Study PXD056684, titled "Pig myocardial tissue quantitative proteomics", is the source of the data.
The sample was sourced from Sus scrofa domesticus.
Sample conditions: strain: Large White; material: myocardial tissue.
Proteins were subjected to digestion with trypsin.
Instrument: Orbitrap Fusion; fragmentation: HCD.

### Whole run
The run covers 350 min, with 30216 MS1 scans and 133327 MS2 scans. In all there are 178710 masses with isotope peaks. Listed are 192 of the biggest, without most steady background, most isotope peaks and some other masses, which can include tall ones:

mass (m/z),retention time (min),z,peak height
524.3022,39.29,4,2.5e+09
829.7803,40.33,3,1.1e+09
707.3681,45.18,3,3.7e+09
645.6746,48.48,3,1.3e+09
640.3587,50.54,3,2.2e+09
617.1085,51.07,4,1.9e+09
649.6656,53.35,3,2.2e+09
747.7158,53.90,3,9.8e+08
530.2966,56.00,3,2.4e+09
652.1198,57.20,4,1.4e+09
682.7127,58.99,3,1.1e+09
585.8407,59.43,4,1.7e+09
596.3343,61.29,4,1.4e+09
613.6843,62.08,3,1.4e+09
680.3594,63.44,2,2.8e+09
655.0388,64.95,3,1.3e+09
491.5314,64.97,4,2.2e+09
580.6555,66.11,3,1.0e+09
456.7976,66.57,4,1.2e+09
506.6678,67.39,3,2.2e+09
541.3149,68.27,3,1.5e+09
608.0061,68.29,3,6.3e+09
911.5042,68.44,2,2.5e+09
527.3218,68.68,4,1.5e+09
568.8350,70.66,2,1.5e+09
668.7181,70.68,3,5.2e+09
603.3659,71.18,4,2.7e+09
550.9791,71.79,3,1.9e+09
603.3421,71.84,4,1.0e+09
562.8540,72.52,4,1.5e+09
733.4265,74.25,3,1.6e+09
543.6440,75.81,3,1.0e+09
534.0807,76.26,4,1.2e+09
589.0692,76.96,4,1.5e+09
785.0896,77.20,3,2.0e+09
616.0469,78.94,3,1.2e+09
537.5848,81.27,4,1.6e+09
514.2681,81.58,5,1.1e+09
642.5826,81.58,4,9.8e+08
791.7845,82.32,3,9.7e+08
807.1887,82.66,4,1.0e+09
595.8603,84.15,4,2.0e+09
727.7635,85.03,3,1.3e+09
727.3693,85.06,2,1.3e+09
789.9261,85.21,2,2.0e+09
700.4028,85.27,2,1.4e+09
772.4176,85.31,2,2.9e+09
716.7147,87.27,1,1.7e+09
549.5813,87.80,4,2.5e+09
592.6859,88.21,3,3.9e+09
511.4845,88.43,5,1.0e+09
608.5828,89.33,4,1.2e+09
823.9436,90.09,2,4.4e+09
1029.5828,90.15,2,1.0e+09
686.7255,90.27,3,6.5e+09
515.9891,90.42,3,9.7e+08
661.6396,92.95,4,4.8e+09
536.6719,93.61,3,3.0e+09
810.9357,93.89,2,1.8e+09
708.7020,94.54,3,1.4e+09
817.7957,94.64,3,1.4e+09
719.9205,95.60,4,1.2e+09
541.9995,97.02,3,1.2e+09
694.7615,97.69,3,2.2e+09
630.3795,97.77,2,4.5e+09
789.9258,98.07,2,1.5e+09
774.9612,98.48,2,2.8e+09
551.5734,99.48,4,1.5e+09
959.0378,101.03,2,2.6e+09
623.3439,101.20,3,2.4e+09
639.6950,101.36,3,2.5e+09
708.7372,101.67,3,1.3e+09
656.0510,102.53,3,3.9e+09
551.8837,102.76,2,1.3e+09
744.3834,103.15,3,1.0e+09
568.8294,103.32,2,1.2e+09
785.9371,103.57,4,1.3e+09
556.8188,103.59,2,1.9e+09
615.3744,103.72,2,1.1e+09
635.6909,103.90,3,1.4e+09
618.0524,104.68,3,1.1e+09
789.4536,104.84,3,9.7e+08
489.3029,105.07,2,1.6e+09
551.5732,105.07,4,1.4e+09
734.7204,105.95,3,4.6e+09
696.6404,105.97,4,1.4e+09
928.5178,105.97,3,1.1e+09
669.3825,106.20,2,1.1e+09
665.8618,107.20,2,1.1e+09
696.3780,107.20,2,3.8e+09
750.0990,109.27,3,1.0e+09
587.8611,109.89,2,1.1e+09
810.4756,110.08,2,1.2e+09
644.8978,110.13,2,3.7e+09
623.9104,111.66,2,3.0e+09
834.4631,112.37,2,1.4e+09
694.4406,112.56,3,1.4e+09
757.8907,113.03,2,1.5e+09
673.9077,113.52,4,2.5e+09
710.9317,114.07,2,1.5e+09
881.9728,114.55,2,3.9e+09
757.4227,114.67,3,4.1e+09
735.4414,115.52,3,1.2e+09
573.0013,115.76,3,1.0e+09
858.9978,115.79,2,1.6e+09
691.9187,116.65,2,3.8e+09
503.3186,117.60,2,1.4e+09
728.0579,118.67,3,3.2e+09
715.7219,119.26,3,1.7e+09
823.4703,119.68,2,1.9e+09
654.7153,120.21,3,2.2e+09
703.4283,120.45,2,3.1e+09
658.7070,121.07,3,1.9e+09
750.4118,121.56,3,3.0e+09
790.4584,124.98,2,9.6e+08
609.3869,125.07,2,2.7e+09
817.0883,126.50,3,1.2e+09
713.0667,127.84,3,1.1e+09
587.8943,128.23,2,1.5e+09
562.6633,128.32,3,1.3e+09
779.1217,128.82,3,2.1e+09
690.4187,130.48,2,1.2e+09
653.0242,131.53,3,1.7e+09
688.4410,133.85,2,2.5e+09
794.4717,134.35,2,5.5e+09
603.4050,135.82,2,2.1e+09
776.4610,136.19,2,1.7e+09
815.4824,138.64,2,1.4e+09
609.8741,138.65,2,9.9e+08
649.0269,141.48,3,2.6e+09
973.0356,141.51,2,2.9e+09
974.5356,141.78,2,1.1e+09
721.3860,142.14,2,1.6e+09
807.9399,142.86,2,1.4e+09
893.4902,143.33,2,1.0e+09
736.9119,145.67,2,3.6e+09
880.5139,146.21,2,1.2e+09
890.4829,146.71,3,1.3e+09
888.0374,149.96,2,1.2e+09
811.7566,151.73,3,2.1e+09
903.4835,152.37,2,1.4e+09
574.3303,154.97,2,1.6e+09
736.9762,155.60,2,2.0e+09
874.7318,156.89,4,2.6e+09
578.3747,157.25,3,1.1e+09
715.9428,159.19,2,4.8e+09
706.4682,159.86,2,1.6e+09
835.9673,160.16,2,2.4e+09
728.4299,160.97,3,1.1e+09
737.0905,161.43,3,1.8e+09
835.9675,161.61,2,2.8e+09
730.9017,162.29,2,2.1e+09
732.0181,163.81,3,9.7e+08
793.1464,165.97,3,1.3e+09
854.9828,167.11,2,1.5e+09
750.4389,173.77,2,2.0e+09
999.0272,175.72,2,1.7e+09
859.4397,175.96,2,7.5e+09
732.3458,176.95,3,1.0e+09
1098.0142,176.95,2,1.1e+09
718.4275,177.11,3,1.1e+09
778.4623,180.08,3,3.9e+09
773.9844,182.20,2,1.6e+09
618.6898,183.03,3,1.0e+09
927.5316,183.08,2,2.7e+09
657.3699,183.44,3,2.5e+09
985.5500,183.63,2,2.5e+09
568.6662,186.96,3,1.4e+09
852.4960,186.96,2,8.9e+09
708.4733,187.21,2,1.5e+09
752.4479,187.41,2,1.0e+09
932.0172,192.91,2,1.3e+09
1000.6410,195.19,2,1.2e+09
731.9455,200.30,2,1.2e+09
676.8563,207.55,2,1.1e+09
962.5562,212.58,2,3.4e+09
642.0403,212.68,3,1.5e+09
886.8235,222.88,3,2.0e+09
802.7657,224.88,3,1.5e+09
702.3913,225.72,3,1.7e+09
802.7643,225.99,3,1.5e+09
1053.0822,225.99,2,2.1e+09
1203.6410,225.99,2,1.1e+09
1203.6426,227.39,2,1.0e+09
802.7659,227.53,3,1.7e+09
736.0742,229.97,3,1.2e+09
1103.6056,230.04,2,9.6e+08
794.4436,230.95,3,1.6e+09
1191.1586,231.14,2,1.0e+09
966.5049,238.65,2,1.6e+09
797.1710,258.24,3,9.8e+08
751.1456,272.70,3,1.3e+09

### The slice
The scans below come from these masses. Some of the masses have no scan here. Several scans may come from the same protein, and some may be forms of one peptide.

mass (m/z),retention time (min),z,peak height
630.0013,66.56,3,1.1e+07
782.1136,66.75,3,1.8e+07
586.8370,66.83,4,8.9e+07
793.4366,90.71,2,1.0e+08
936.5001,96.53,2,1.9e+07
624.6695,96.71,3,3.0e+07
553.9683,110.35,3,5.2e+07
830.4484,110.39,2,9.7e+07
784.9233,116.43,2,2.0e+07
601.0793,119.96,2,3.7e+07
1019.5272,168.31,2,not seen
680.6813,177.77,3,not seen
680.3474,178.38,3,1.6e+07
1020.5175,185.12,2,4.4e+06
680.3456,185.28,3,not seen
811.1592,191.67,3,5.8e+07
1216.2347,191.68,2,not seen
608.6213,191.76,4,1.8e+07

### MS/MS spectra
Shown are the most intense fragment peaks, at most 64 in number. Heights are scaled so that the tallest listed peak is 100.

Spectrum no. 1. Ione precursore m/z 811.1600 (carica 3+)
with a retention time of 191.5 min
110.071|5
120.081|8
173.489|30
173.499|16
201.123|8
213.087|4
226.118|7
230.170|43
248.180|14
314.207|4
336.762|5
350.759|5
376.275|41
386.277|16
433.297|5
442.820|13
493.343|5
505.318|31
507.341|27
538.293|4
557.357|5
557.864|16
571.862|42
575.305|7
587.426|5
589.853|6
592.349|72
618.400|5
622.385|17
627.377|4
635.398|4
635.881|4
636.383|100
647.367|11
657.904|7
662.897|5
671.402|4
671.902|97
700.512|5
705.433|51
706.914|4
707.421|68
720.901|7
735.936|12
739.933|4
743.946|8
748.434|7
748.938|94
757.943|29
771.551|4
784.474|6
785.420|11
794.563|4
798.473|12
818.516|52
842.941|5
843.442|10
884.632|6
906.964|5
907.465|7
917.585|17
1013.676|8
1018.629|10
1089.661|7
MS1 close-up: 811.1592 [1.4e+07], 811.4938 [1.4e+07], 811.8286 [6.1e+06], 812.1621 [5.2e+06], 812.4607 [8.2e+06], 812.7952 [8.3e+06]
Annotated peaks:
y1: 376.28
y2: 505.32
y3: 592.35
y4: 705.43
y5: 818.52
y6: 917.59
y7: 1018.63
y8: 1089.66
b1: 587.43
b2: 700.51
b2^2: 350.76
b3: 771.55
b3^2: 386.28
b4: 884.63
b4^2: 442.82
b5: 1013.68
b5^2: 507.34
b6^2: 571.86
b7^2: 636.38
b8^2: 671.90
b9^2: 707.42
b10^2: 757.94
b7-H2O^2: 627.38
b8-H2O^2: 662.90
b10-H2O^2: 748.94
b11-H2O^2: 798.47
internal TV: 201.12
internal TVL: 314.21
intact tag: 230.17
Best match: (tmt)-K(tmt)LALEEEAATVLISEK(tmt)
How sure: confident, 99%
Protein: Titin (A0A8D1CN76)

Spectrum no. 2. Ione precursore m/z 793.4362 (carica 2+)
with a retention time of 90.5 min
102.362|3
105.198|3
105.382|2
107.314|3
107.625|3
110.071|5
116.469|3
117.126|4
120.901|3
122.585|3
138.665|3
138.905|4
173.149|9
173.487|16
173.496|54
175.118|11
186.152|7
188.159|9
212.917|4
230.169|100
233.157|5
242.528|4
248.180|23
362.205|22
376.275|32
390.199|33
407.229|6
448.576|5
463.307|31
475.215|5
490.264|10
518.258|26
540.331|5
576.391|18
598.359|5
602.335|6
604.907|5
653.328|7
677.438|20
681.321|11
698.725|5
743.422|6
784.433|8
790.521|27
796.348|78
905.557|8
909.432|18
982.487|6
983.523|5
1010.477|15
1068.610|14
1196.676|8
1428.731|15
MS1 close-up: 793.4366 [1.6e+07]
Annotated peaks:
y1: 376.28
y2: 463.31
y3: 576.39
y4: 677.44
y5: 790.52
y6: 905.56
y7: 1068.61
y8: 1196.68
b1: 390.20
b2: 518.26
b3: 681.32
b4: 796.35
b5: 909.43
b6: 1010.48
a1: 362.21
a2: 490.26
a3: 653.33
a6: 982.49
parent-H2O^2: 784.43
intact tag: 230.17
Best match: (tmt)-C(cam)QYDLTLSK(tmt)
How sure: confident, 99%
Protein: Titin (A0A8D1CN76)

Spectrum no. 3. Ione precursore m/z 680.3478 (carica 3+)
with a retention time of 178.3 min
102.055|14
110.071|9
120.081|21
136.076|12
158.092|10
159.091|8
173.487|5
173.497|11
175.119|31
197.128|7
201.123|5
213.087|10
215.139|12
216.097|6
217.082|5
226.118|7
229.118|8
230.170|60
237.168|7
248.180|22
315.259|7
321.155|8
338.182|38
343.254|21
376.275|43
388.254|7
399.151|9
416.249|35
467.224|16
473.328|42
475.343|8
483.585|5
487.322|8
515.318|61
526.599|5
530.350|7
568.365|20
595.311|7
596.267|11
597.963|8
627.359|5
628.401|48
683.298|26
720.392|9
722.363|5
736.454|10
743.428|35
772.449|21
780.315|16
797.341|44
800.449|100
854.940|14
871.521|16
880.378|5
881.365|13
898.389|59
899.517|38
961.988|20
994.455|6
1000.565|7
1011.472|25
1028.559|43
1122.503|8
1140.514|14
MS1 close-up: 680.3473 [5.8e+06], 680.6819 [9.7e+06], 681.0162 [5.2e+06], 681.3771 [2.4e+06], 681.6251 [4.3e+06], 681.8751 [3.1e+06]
Annotated peaks:
y1: 175.12
y2: 338.18
y3: 467.22
y4: 596.27
y5: 683.30
y6: 797.34
y7: 898.39
y8: 1011.47
y9: 1140.51
b1: 416.25
b2: 515.32
b3: 628.40
b4: 743.43
b5: 800.45
b6: 899.52
b7: 1028.56
y1-NH3: 158.09
y2-NH3: 321.16
y6-NH3: 780.32
y7-H2O: 880.38
y7-NH3: 881.37
y8-NH3: 994.46
y9-H2O: 1122.50
a1: 388.25
a2: 487.32
a5: 772.45
a6: 871.52
a7: 1000.57
internal LT-H2O: 197.13
internal LN(deam)-CO: 201.12
internal LT: 215.14
internal TN: 216.10
internal SE: 217.08
internal LN(deam): 229.12
immonium E: 102.06
immonium Y: 136.08
immonium W: 159.09
intact tag: 230.17
Best match: (tmt)-WVLN(deam)GVELTNSEEYR
How sure: confident, 99%
Protein: Titin (A0A8D1CN76)

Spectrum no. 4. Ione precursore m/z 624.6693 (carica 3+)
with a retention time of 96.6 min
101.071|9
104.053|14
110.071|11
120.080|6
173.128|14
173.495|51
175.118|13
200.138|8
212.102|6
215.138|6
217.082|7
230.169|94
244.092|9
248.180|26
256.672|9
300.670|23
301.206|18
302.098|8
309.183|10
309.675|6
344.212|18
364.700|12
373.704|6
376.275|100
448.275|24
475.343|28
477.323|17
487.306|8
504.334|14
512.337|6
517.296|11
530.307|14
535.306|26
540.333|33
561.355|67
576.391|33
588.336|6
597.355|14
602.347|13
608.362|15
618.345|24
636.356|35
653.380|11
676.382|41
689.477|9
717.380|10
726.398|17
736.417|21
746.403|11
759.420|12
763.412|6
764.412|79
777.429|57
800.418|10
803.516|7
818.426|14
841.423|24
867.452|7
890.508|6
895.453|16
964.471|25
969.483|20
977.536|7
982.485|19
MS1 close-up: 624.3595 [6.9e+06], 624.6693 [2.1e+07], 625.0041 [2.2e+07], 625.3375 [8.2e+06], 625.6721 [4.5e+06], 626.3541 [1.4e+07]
Annotated peaks:
y1: 376.28
y2: 504.33
y3: 561.36
y4: 676.38
y5: 777.43
y6: 890.51
y7: 977.54
b1: 301.21
b2: 448.28
b3: 535.31
b4: 636.36
b5: 764.41
b6: 895.45
b7: 982.49
y2-NH3: 487.31
y5-H2O: 759.42
b3-H2O: 517.30
b4-H2O: 618.35
b5-H2O: 746.40
b7-H2O: 964.47
a4: 608.36
a5: 736.42
a6: 867.45
internal IT: 215.14
internal TD: 217.08
immonium Q: 101.07
immonium M: 104.05
immonium F: 120.08
intact tag: 230.17
Best match: (tmt)-AFSTQMSITDGQK(tmt)
How sure: confident, 99%
Protein: Titin (A0A8D1CN76)
Looks chimeric with: (tmt)-NPVGEDQVNLTVK(tmt)/3 at m/z 624.36, with y2 475.34, b3 540.33, y3 576.39, b4 597.36, y4 689.48, b5 726.40, y5 803.52, b6 841.42, b7 969.48

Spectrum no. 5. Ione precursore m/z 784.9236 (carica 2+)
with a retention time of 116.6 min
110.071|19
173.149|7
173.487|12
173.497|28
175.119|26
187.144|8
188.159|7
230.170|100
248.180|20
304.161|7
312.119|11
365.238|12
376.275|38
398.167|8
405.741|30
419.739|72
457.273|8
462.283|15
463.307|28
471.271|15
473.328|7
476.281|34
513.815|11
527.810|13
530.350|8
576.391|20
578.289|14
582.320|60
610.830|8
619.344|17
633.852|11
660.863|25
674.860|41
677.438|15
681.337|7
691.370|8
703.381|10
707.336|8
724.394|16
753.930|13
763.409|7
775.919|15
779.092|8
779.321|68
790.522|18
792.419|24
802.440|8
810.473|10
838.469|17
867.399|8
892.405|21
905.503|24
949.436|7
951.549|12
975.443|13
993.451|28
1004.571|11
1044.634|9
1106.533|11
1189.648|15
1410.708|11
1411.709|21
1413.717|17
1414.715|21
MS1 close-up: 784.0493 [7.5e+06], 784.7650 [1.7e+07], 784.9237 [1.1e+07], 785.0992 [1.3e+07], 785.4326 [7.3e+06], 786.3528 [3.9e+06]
Relative to scan 2, the neutral mass is about 17.03 Da lighter. The peaks in common include that scan's y1, y2, y3, y4 and y5. Shifted by that mass: scan 2's b4 to 779.32, b5 to 892.41, b6 to 993.45.
Annotated peaks:
y1: 376.28
y2: 463.31
y3: 576.39
y4: 677.44
y5: 790.52
b4: 779.32
b5: 892.41
b6: 993.45
b7: 1106.53
b6-H2O: 975.44
parent-H2O^2: 775.92
intact tag: 230.17
Best match: (tmt)-C(cam)Q(-nh3)YDLTLSK(tmt)
How sure: likely, 70%
Protein: Titin (A0A8D1CN76), if the peptide is right

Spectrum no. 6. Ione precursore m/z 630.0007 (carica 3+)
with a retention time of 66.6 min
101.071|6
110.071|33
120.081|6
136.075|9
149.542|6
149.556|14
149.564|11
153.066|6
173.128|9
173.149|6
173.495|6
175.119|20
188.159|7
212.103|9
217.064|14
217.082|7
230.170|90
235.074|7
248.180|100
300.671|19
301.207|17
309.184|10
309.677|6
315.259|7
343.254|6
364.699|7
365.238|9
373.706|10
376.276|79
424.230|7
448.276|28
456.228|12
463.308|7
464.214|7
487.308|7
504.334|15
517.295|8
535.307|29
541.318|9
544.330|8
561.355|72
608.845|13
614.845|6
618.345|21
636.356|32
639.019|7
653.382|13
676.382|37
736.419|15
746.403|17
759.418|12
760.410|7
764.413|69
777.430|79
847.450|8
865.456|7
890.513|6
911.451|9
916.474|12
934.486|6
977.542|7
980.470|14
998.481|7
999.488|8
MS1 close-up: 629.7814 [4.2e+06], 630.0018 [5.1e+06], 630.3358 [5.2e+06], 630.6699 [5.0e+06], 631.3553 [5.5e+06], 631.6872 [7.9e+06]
Compared with scan 4, this peptide measures about 15.99 Da heavier. Shared peaks include scan 4's b5, y1, y2, y3, y4, y5, y6 and y7. Moved by the same mass: that scan's b6 to 911.45, b7 to 998.48.
Annotated peaks:
y1: 376.28
y2: 504.33
y3: 561.36
y4: 676.38
y5: 777.43
y6: 890.51
y7: 977.54
b1: 301.21
b2: 448.28
b3: 535.31
b4: 636.36
b5: 764.41
b6: 911.45
b7: 998.48
y2-NH3: 487.31
y3-NH3: 544.33
y5-H2O: 759.42
y5-NH3: 760.41
b3-H2O: 517.30
b4-H2O: 618.35
b5-H2O: 746.40
b6-CH4SO: 847.45
b7-CH4SO: 934.49
b7-H2O: 980.47
a5: 736.42
internal M(ox)S-H2O: 217.06
internal TD: 217.08
internal M(ox)S: 235.07
internal FSTQ: 464.21
immonium Q: 101.07
immonium F: 120.08
intact tag: 230.17
b7 isotope: 999.49
Best match: (tmt)-AFSTQM(ox)SITDGQK(tmt)
How sure: confident, 99%
Protein: Titin (A0A8D1CN76)

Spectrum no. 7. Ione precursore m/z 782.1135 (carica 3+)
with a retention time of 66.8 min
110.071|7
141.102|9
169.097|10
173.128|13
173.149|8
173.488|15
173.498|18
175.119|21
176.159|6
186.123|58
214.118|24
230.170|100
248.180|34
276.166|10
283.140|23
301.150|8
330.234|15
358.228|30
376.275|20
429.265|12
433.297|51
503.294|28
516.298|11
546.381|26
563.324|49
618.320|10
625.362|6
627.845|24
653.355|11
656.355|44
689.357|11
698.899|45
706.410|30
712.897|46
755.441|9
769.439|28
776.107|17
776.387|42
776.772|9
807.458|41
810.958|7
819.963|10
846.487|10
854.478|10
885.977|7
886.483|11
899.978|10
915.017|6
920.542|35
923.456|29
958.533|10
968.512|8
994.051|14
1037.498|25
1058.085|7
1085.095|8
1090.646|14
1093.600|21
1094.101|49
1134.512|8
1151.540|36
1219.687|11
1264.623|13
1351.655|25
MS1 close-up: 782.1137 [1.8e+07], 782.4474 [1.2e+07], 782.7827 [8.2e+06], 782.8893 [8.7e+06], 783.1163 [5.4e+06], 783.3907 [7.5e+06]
Annotated peaks:
y1: 376.28
y2: 433.30
y3: 546.38
y4: 706.41
y5: 807.46
y6: 920.54
y8: 1090.65
y9: 1219.69
y11^2: 846.49
y12^2: 915.02
y13^2: 958.53
y14^2: 994.05
b1: 358.23
b2: 429.27
b3: 516.30
b4: 653.36
b6^2: 563.32
b7^2: 627.85
b8^2: 656.36
b9^2: 712.90
b10^2: 769.44
b11^2: 819.96
b12^2: 899.98
b11-H2O^2: 810.96
a1: 330.23
a4: 625.36
parent-H2O^3: 776.11
immonium H: 110.07
intact tag: 230.17
Best match: (tmt)-QASHK(tmt)DEGILTC(cam)IGK(tmt)
How sure: confident, 99%
Protein: Titin (A0A8D1CN76)

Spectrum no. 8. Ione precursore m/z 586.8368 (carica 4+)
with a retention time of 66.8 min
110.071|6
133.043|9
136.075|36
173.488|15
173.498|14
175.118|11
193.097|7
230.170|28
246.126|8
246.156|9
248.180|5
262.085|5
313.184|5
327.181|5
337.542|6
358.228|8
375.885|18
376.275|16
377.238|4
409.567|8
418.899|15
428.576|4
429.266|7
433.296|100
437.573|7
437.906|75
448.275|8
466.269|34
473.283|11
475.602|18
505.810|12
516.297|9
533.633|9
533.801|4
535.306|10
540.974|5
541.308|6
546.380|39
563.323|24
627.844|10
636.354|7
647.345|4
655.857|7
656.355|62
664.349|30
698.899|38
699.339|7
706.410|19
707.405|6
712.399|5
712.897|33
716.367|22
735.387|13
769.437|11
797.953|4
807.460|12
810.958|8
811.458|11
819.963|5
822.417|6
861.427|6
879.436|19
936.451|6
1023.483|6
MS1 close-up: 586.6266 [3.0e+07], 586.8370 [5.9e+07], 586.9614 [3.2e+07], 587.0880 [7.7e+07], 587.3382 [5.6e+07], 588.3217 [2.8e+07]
Same neutral mass as scan 7, in a different charge state and at about the same time. The peaks in common include that scan's b9^2, b10^2, b11^2, y1, y2, y3, y4 and y5.
Annotated peaks:
y1: 376.28
y2: 433.30
y3: 546.38
y4: 706.41
y5: 807.46
b1: 358.23
b2: 429.27
b3: 516.30
b4^2: 327.18
b5^2: 505.81
b5^3: 337.54
b6^2: 563.32
b6^3: 375.89
b7^2: 627.84
b7^3: 418.90
b8^2: 656.36
b8^3: 437.91
b9^2: 712.90
b9^3: 475.60
b10^2: 769.44
b11^2: 819.96
b8-H2O^2: 647.35
b11-H2O^2: 810.96
b11-NH3^2: 811.46
internal TC(cam): 262.09
immonium H: 110.07
immonium C(cam): 133.04
intact tag: 230.17
Best match: (tmt)-QASHK(tmt)DEGILTC(cam)IGK(tmt)
How sure: confident, 99%
Protein: Titin (A0A8D1CN76)
Looks chimeric with: (tmt)-FASEASGYQDNIAR/3 at m/z 586.63, with y1 175.12, y2 246.16, b2 448.28, y4 473.28, b3 535.31, b4 664.35, y6 716.37, b5 735.39, b6 822.42, b7 879.44, y8 936.45, y9 1023.48

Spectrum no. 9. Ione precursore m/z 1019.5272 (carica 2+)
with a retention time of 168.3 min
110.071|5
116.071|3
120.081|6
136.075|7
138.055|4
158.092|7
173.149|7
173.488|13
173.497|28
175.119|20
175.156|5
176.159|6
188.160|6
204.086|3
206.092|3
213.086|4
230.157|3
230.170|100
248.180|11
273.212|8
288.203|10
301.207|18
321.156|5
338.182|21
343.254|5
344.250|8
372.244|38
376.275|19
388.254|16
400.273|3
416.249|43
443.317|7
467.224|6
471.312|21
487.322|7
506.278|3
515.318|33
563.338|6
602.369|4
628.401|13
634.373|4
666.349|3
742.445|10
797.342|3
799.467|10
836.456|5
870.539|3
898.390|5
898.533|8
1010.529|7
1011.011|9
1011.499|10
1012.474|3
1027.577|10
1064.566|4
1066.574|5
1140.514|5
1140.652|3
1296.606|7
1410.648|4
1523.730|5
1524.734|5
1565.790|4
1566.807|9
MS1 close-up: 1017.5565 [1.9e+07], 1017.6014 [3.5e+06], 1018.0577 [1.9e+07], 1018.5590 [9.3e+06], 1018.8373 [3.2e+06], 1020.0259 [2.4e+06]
Compared with scan 3, the neutral mass is about 0.98 Da lighter. The peaks in common include that scan's b2, b3, y1, y2, y3, y6, y7 and y9. Moved by the same mass: that scan's b4 to 742.45, b5 to 799.47, b6 to 898.53, b7 to 1027.58.
Annotated peaks:
y1: 175.12
y2: 338.18
y3: 467.22
y6: 797.34
y7: 898.39
y9: 1140.51
y11: 1296.61
y12: 1410.65
y13: 1523.73
b1: 416.25
b2: 515.32
b3: 628.40
b4: 742.45
b5: 799.47
b6: 898.53
b7: 1027.58
b8: 1140.65
y1-NH3: 158.09
y2-NH3: 321.16
a1: 388.25
a2: 487.32
a6: 870.54
parent-H2O^2: 1010.53
parent-NH3^2: 1011.01
immonium Y: 136.08
intact tag: 230.17
y13 isotope: 1524.73
Best match: (tmt)-WVLNGVELTNSEEYR
How sure: confident, 99%
Protein: Titin (A0A8D1CN76)

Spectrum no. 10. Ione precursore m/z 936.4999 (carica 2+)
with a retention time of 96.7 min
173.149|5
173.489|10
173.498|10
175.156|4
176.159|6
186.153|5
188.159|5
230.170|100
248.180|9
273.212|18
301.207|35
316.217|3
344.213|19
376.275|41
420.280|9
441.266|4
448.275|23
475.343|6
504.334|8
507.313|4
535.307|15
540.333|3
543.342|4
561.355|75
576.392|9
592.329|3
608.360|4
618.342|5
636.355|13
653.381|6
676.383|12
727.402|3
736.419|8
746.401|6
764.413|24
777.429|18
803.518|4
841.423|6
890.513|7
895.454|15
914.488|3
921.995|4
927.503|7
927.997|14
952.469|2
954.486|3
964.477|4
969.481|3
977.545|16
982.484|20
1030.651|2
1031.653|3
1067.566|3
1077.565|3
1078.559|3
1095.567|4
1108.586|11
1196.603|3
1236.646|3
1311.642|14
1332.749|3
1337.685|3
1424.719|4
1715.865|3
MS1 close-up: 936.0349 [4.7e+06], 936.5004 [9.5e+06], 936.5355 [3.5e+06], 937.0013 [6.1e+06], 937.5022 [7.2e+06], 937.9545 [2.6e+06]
The same neutral mass as scan 4, in a different charge state and at about the same time. Recurring here: that scan's b7, y1, y2, y3, y4, y5, y6 and y7.
Annotated peaks:
y1: 376.28
y2: 504.33
y3: 561.36
y4: 676.38
y5: 777.43
y6: 890.51
y7: 977.55
y8: 1108.59
y9: 1236.65
y10: 1337.69
y11: 1424.72
b1: 301.21
b2: 448.28
b3: 535.31
b4: 636.36
b5: 764.41
b6: 895.45
b7: 982.48
b8: 1095.57
b10: 1311.64
y3-H2O: 543.34
b4-H2O: 618.34
b5-H2O: 746.40
b7-H2O: 964.48
b8-H2O: 1077.57
a1: 273.21
a2: 420.28
a3: 507.31
a4: 608.36
a5: 736.42
a7: 954.49
intact tag: 230.17
Best match: (tmt)-AFSTQMSITDGQK(tmt)
How sure: confident, 99%
Protein: Titin (A0A8D1CN76)
Looks chimeric with: (tmt)-NPVGEDQVNLTVK(tmt)/2 at m/z 936.04, with b2 441.27, y2 475.34, b3 540.33, y3 576.39, y5 803.52, b6 841.42, b7 969.48, y7 1030.65

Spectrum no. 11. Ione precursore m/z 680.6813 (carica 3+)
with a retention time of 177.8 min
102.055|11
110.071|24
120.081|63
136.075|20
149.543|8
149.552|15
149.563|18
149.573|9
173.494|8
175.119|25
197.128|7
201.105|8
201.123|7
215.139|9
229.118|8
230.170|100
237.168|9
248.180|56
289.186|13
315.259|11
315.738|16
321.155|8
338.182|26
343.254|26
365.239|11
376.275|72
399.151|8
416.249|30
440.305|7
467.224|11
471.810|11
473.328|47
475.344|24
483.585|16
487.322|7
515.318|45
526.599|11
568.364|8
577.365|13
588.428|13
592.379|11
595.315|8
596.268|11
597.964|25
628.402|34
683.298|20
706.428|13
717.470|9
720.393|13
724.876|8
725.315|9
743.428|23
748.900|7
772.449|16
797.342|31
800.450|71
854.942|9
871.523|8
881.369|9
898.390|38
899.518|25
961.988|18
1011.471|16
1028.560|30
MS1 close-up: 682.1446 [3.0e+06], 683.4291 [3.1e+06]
Annotated peaks:
y1: 175.12
y2: 338.18
y3: 467.22
y4: 596.27
y5: 683.30
y6: 797.34
y7: 898.39
y8: 1011.47
b1: 416.25
b2: 515.32
b3: 628.40
b4: 743.43
b5: 800.45
b6: 899.52
b7: 1028.56
y2-NH3: 321.16
y7-NH3: 881.37
a2: 487.32
a6: 871.52
immonium E: 102.06
immonium Y: 136.08
intact tag: 230.17
Best match: (tmt)-WVLN(deam)GVELTNSEEYR via the M+1 peak
How sure: probable, 90%
Protein: Titin (A0A8D1CN76)

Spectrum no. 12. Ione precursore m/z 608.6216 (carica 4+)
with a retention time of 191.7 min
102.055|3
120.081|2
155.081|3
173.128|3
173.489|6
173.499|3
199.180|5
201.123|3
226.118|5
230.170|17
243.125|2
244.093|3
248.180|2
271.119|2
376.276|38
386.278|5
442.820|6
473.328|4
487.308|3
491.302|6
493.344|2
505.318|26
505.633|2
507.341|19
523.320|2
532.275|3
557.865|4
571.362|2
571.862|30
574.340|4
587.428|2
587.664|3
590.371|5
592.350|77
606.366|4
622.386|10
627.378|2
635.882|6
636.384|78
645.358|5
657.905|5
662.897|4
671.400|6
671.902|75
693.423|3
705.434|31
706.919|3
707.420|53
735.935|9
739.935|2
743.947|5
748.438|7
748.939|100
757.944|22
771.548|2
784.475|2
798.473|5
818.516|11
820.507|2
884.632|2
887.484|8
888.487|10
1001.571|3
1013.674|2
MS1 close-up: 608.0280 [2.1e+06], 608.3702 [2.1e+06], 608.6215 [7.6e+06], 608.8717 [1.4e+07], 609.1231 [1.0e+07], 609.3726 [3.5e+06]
The same neutral mass as scan 1, at another charge and at about the same time. Shared peaks include scan 1's b8^2, b9^2, b10^2, y1, y2, y3, y4 and y5.
Annotated peaks:
y1: 376.28
y2: 505.32
y3: 592.35
y4: 705.43
y5: 818.52
b1: 587.43
b3: 771.55
b3^2: 386.28
b4: 884.63
b4^2: 442.82
b5: 1013.67
b5^2: 507.34
b6^2: 571.86
b7^2: 636.38
b8^2: 671.90
b9^2: 707.42
b10^2: 757.94
y2-H2O: 487.31
y3-H2O: 574.34
b7-H2O^2: 627.38
b8-H2O^2: 662.90
b10-H2O^2: 748.94
b11-H2O^2: 798.47
internal TV-CO: 173.13
internal TV: 201.12
immonium E: 102.06
intact tag: 230.17
Best match: (tmt)-K(tmt)LALEEEAATVLISEK(tmt)
How sure: confident, 99%
Protein: Titin (A0A8D1CN76)

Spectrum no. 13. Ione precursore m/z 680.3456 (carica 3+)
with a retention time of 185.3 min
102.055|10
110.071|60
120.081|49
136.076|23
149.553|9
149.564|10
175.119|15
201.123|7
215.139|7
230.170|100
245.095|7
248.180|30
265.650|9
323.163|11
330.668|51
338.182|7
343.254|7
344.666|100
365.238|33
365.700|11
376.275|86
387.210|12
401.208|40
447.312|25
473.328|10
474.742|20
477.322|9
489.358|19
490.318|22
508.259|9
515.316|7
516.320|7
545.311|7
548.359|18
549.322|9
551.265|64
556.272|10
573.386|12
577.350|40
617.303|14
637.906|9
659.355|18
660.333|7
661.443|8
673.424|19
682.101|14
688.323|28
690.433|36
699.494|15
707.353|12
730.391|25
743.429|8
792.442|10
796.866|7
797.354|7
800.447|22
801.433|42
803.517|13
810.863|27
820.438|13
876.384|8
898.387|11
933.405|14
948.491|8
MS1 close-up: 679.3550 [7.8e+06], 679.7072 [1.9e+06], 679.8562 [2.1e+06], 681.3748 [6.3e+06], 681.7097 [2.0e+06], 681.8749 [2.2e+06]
The same precursor as scan 3, but 7 min later. The peaks in common include scan 3's b2, b4, b5, y1, y2 and y7.
Annotated peaks:
y1: 175.12
y2: 338.18
y7: 898.39
b2: 515.32
b4: 743.43
b5: 800.45
immonium E: 102.06
immonium Y: 136.08
intact tag: 230.17
Best match: (tmt)-WVLN(deam)GVELTNSEEYR
How sure: possible, 60%
Protein: Titin (A0A8D1CN76), if the peptide is right

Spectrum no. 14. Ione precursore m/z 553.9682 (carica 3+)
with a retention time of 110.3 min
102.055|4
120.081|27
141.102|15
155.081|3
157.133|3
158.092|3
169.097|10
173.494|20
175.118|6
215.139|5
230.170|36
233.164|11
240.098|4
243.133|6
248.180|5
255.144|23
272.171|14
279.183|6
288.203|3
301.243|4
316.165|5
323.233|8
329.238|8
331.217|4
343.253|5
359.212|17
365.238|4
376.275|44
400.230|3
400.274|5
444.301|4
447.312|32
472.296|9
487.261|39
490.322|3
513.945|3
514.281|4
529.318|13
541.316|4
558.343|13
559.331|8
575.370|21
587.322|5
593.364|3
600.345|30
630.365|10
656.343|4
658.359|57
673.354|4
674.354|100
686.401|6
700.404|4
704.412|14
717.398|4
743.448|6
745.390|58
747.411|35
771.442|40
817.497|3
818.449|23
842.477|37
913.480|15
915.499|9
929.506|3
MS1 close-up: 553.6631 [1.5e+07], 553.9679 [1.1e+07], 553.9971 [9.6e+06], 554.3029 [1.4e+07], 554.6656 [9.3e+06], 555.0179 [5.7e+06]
Annotated peaks:
y1: 175.12
y2: 272.17
y3: 400.23
y4: 487.26
y5: 600.35
y6: 747.41
y7: 818.45
y8: 915.50
b1: 359.21
b2: 472.30
b3: 559.33
b4: 674.35
b5: 745.39
b7: 913.48
y1-NH3: 158.09
y2-NH3: 255.14
b3-H2O: 541.32
b4-H2O: 656.34
a1: 331.22
a2: 444.30
a5: 717.40
internal AP-CO: 141.10
internal AP: 169.10
internal PAF: 316.17
immonium E: 102.06
immonium F: 120.08
intact tag: 230.17
Best match: (tmt)-ELSDAPAFISQPR
How sure: confident, 99%
Protein: Titin (A0A8D1CN76)

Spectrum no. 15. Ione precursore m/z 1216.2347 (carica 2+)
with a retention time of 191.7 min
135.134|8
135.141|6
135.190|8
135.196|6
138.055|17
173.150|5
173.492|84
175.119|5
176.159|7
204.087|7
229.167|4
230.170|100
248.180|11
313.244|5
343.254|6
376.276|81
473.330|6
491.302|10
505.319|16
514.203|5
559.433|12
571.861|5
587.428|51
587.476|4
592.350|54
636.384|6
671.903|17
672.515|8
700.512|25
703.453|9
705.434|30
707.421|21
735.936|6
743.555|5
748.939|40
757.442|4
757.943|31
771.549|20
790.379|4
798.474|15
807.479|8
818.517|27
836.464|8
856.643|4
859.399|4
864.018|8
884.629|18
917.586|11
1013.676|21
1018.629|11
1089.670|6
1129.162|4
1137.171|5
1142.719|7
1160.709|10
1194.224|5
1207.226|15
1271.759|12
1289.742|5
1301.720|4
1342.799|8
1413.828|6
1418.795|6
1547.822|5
Same neutral mass as scan 12, in a different charge state and at about the same time. Shared peaks include scan 12's b8^2, b9^2, b10^2, y1, y2, y3, y4 and y5.
Annotated peaks:
y1: 376.28
y2: 505.32
y3: 592.35
y4: 705.43
y5: 818.52
y6: 917.59
y7: 1018.63
y8: 1089.67
y9: 1160.71
y10: 1289.74
y11: 1418.80
y12: 1547.82
b1: 587.43
b2: 700.51
b3: 771.55
b4: 884.63
b5: 1013.68
b6: 1142.72
b7: 1271.76
b8: 1342.80
b8^2: 671.90
b9: 1413.83
b9^2: 707.42
b10^2: 757.94
b11^2: 807.48
b12^2: 864.02
b10-H2O^2: 748.94
b11-H2O^2: 798.47
a1: 559.43
a2: 672.52
a3: 743.56
a4: 856.64
parent-H2O^2: 1207.23
intact tag: 230.17
Best match: (tmt)-K(tmt)LALEEEAATVLISEK(tmt)
How sure: confident, 99%
Protein: Titin (A0A8D1CN76)

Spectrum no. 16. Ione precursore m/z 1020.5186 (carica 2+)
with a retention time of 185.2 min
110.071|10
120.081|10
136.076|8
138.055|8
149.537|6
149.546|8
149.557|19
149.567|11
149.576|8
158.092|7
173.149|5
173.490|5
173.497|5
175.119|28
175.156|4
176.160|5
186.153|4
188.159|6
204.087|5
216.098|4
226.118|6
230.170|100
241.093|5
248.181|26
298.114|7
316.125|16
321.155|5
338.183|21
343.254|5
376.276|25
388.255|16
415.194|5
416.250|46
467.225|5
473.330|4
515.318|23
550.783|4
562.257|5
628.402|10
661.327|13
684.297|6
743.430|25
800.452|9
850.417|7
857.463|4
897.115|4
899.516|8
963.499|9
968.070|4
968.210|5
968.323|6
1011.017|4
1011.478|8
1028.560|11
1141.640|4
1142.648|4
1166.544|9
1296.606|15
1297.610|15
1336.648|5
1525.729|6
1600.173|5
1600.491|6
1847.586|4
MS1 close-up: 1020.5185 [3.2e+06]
Annotated peaks:
y1: 175.12
y2: 338.18
y3: 467.23
y8: 1011.48
y11: 1296.61
b1: 416.25
b2: 515.32
b3: 628.40
b4: 743.43
b5: 800.45
b6: 899.52
b7: 1028.56
b8: 1141.64
y1-NH3: 158.09
y2-NH3: 321.16
a1: 388.26
parent-H2O^2: 1011.02
immonium Y: 136.08
intact tag: 230.17
b8 isotope: 1142.65
y11 isotope: 1297.61
Best match: (tmt)-WVLN(deam)GVELTNSEEYR via the M+1 peak
How sure: probable, 90%
Protein: Titin (A0A8D1CN76)

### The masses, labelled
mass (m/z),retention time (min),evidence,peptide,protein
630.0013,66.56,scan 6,(tmt)-AFSTQM(ox)SITDGQK(tmt),Titin (A0A8D1CN76)
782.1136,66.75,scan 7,(tmt)-QASHK(tmt)DEGILTC(cam)IGK(tmt),Titin (A0A8D1CN76)
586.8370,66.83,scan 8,(tmt)-QASHK(tmt)DEGILTC(cam)IGK(tmt),Titin (A0A8D1CN76)
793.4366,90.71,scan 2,(tmt)-C(cam)QYDLTLSK(tmt),Titin (A0A8D1CN76)
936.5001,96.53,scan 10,(tmt)-AFSTQMSITDGQK(tmt),Titin (A0A8D1CN76)
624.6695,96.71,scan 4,(tmt)-AFSTQMSITDGQK(tmt),Titin (A0A8D1CN76)
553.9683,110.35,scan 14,(tmt)-ELSDAPAFISQPR,Titin (A0A8D1CN76)
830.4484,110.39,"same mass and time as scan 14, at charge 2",(tmt)-ELSDAPAFISQPR,Titin (A0A8D1CN76)
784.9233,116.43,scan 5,(tmt)-C(cam)Q(-nh3)YDLTLSK(tmt) (uncertain),"Titin (A0A8D1CN76), if the peptide is right"
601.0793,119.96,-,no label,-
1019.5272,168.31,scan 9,(tmt)-WVLNGVELTNSEEYR,Titin (A0A8D1CN76)
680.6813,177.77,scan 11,(tmt)-WVLN(deam)GVELTNSEEYR via the M+1 peak,Titin (A0A8D1CN76)
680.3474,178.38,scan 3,(tmt)-WVLN(deam)GVELTNSEEYR,Titin (A0A8D1CN76)
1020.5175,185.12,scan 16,(tmt)-WVLN(deam)GVELTNSEEYR via the M+1 peak,Titin (A0A8D1CN76)
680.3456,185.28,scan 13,(tmt)-WVLN(deam)GVELTNSEEYR (uncertain),"Titin (A0A8D1CN76), if the peptide is right"
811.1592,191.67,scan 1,(tmt)-K(tmt)LALEEEAATVLISEK(tmt),Titin (A0A8D1CN76)
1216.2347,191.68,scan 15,(tmt)-K(tmt)LALEEEAATVLISEK(tmt),Titin (A0A8D1CN76)
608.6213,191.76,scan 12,(tmt)-K(tmt)LALEEEAATVLISEK(tmt),Titin (A0A8D1CN76)

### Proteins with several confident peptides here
- Scans 1, 2, 3, 4, 6, 7, 8, 9, 10, 11, 12, 14, 15 and 16: 6 peptides of Titin (A0A8D1CN76). These scans cover residues 26591-26606, 26642-26654, 26669-26683, 26697-26711 and 26719-26740 of its 27023 residues. Scans 5 and 13 may belong here too.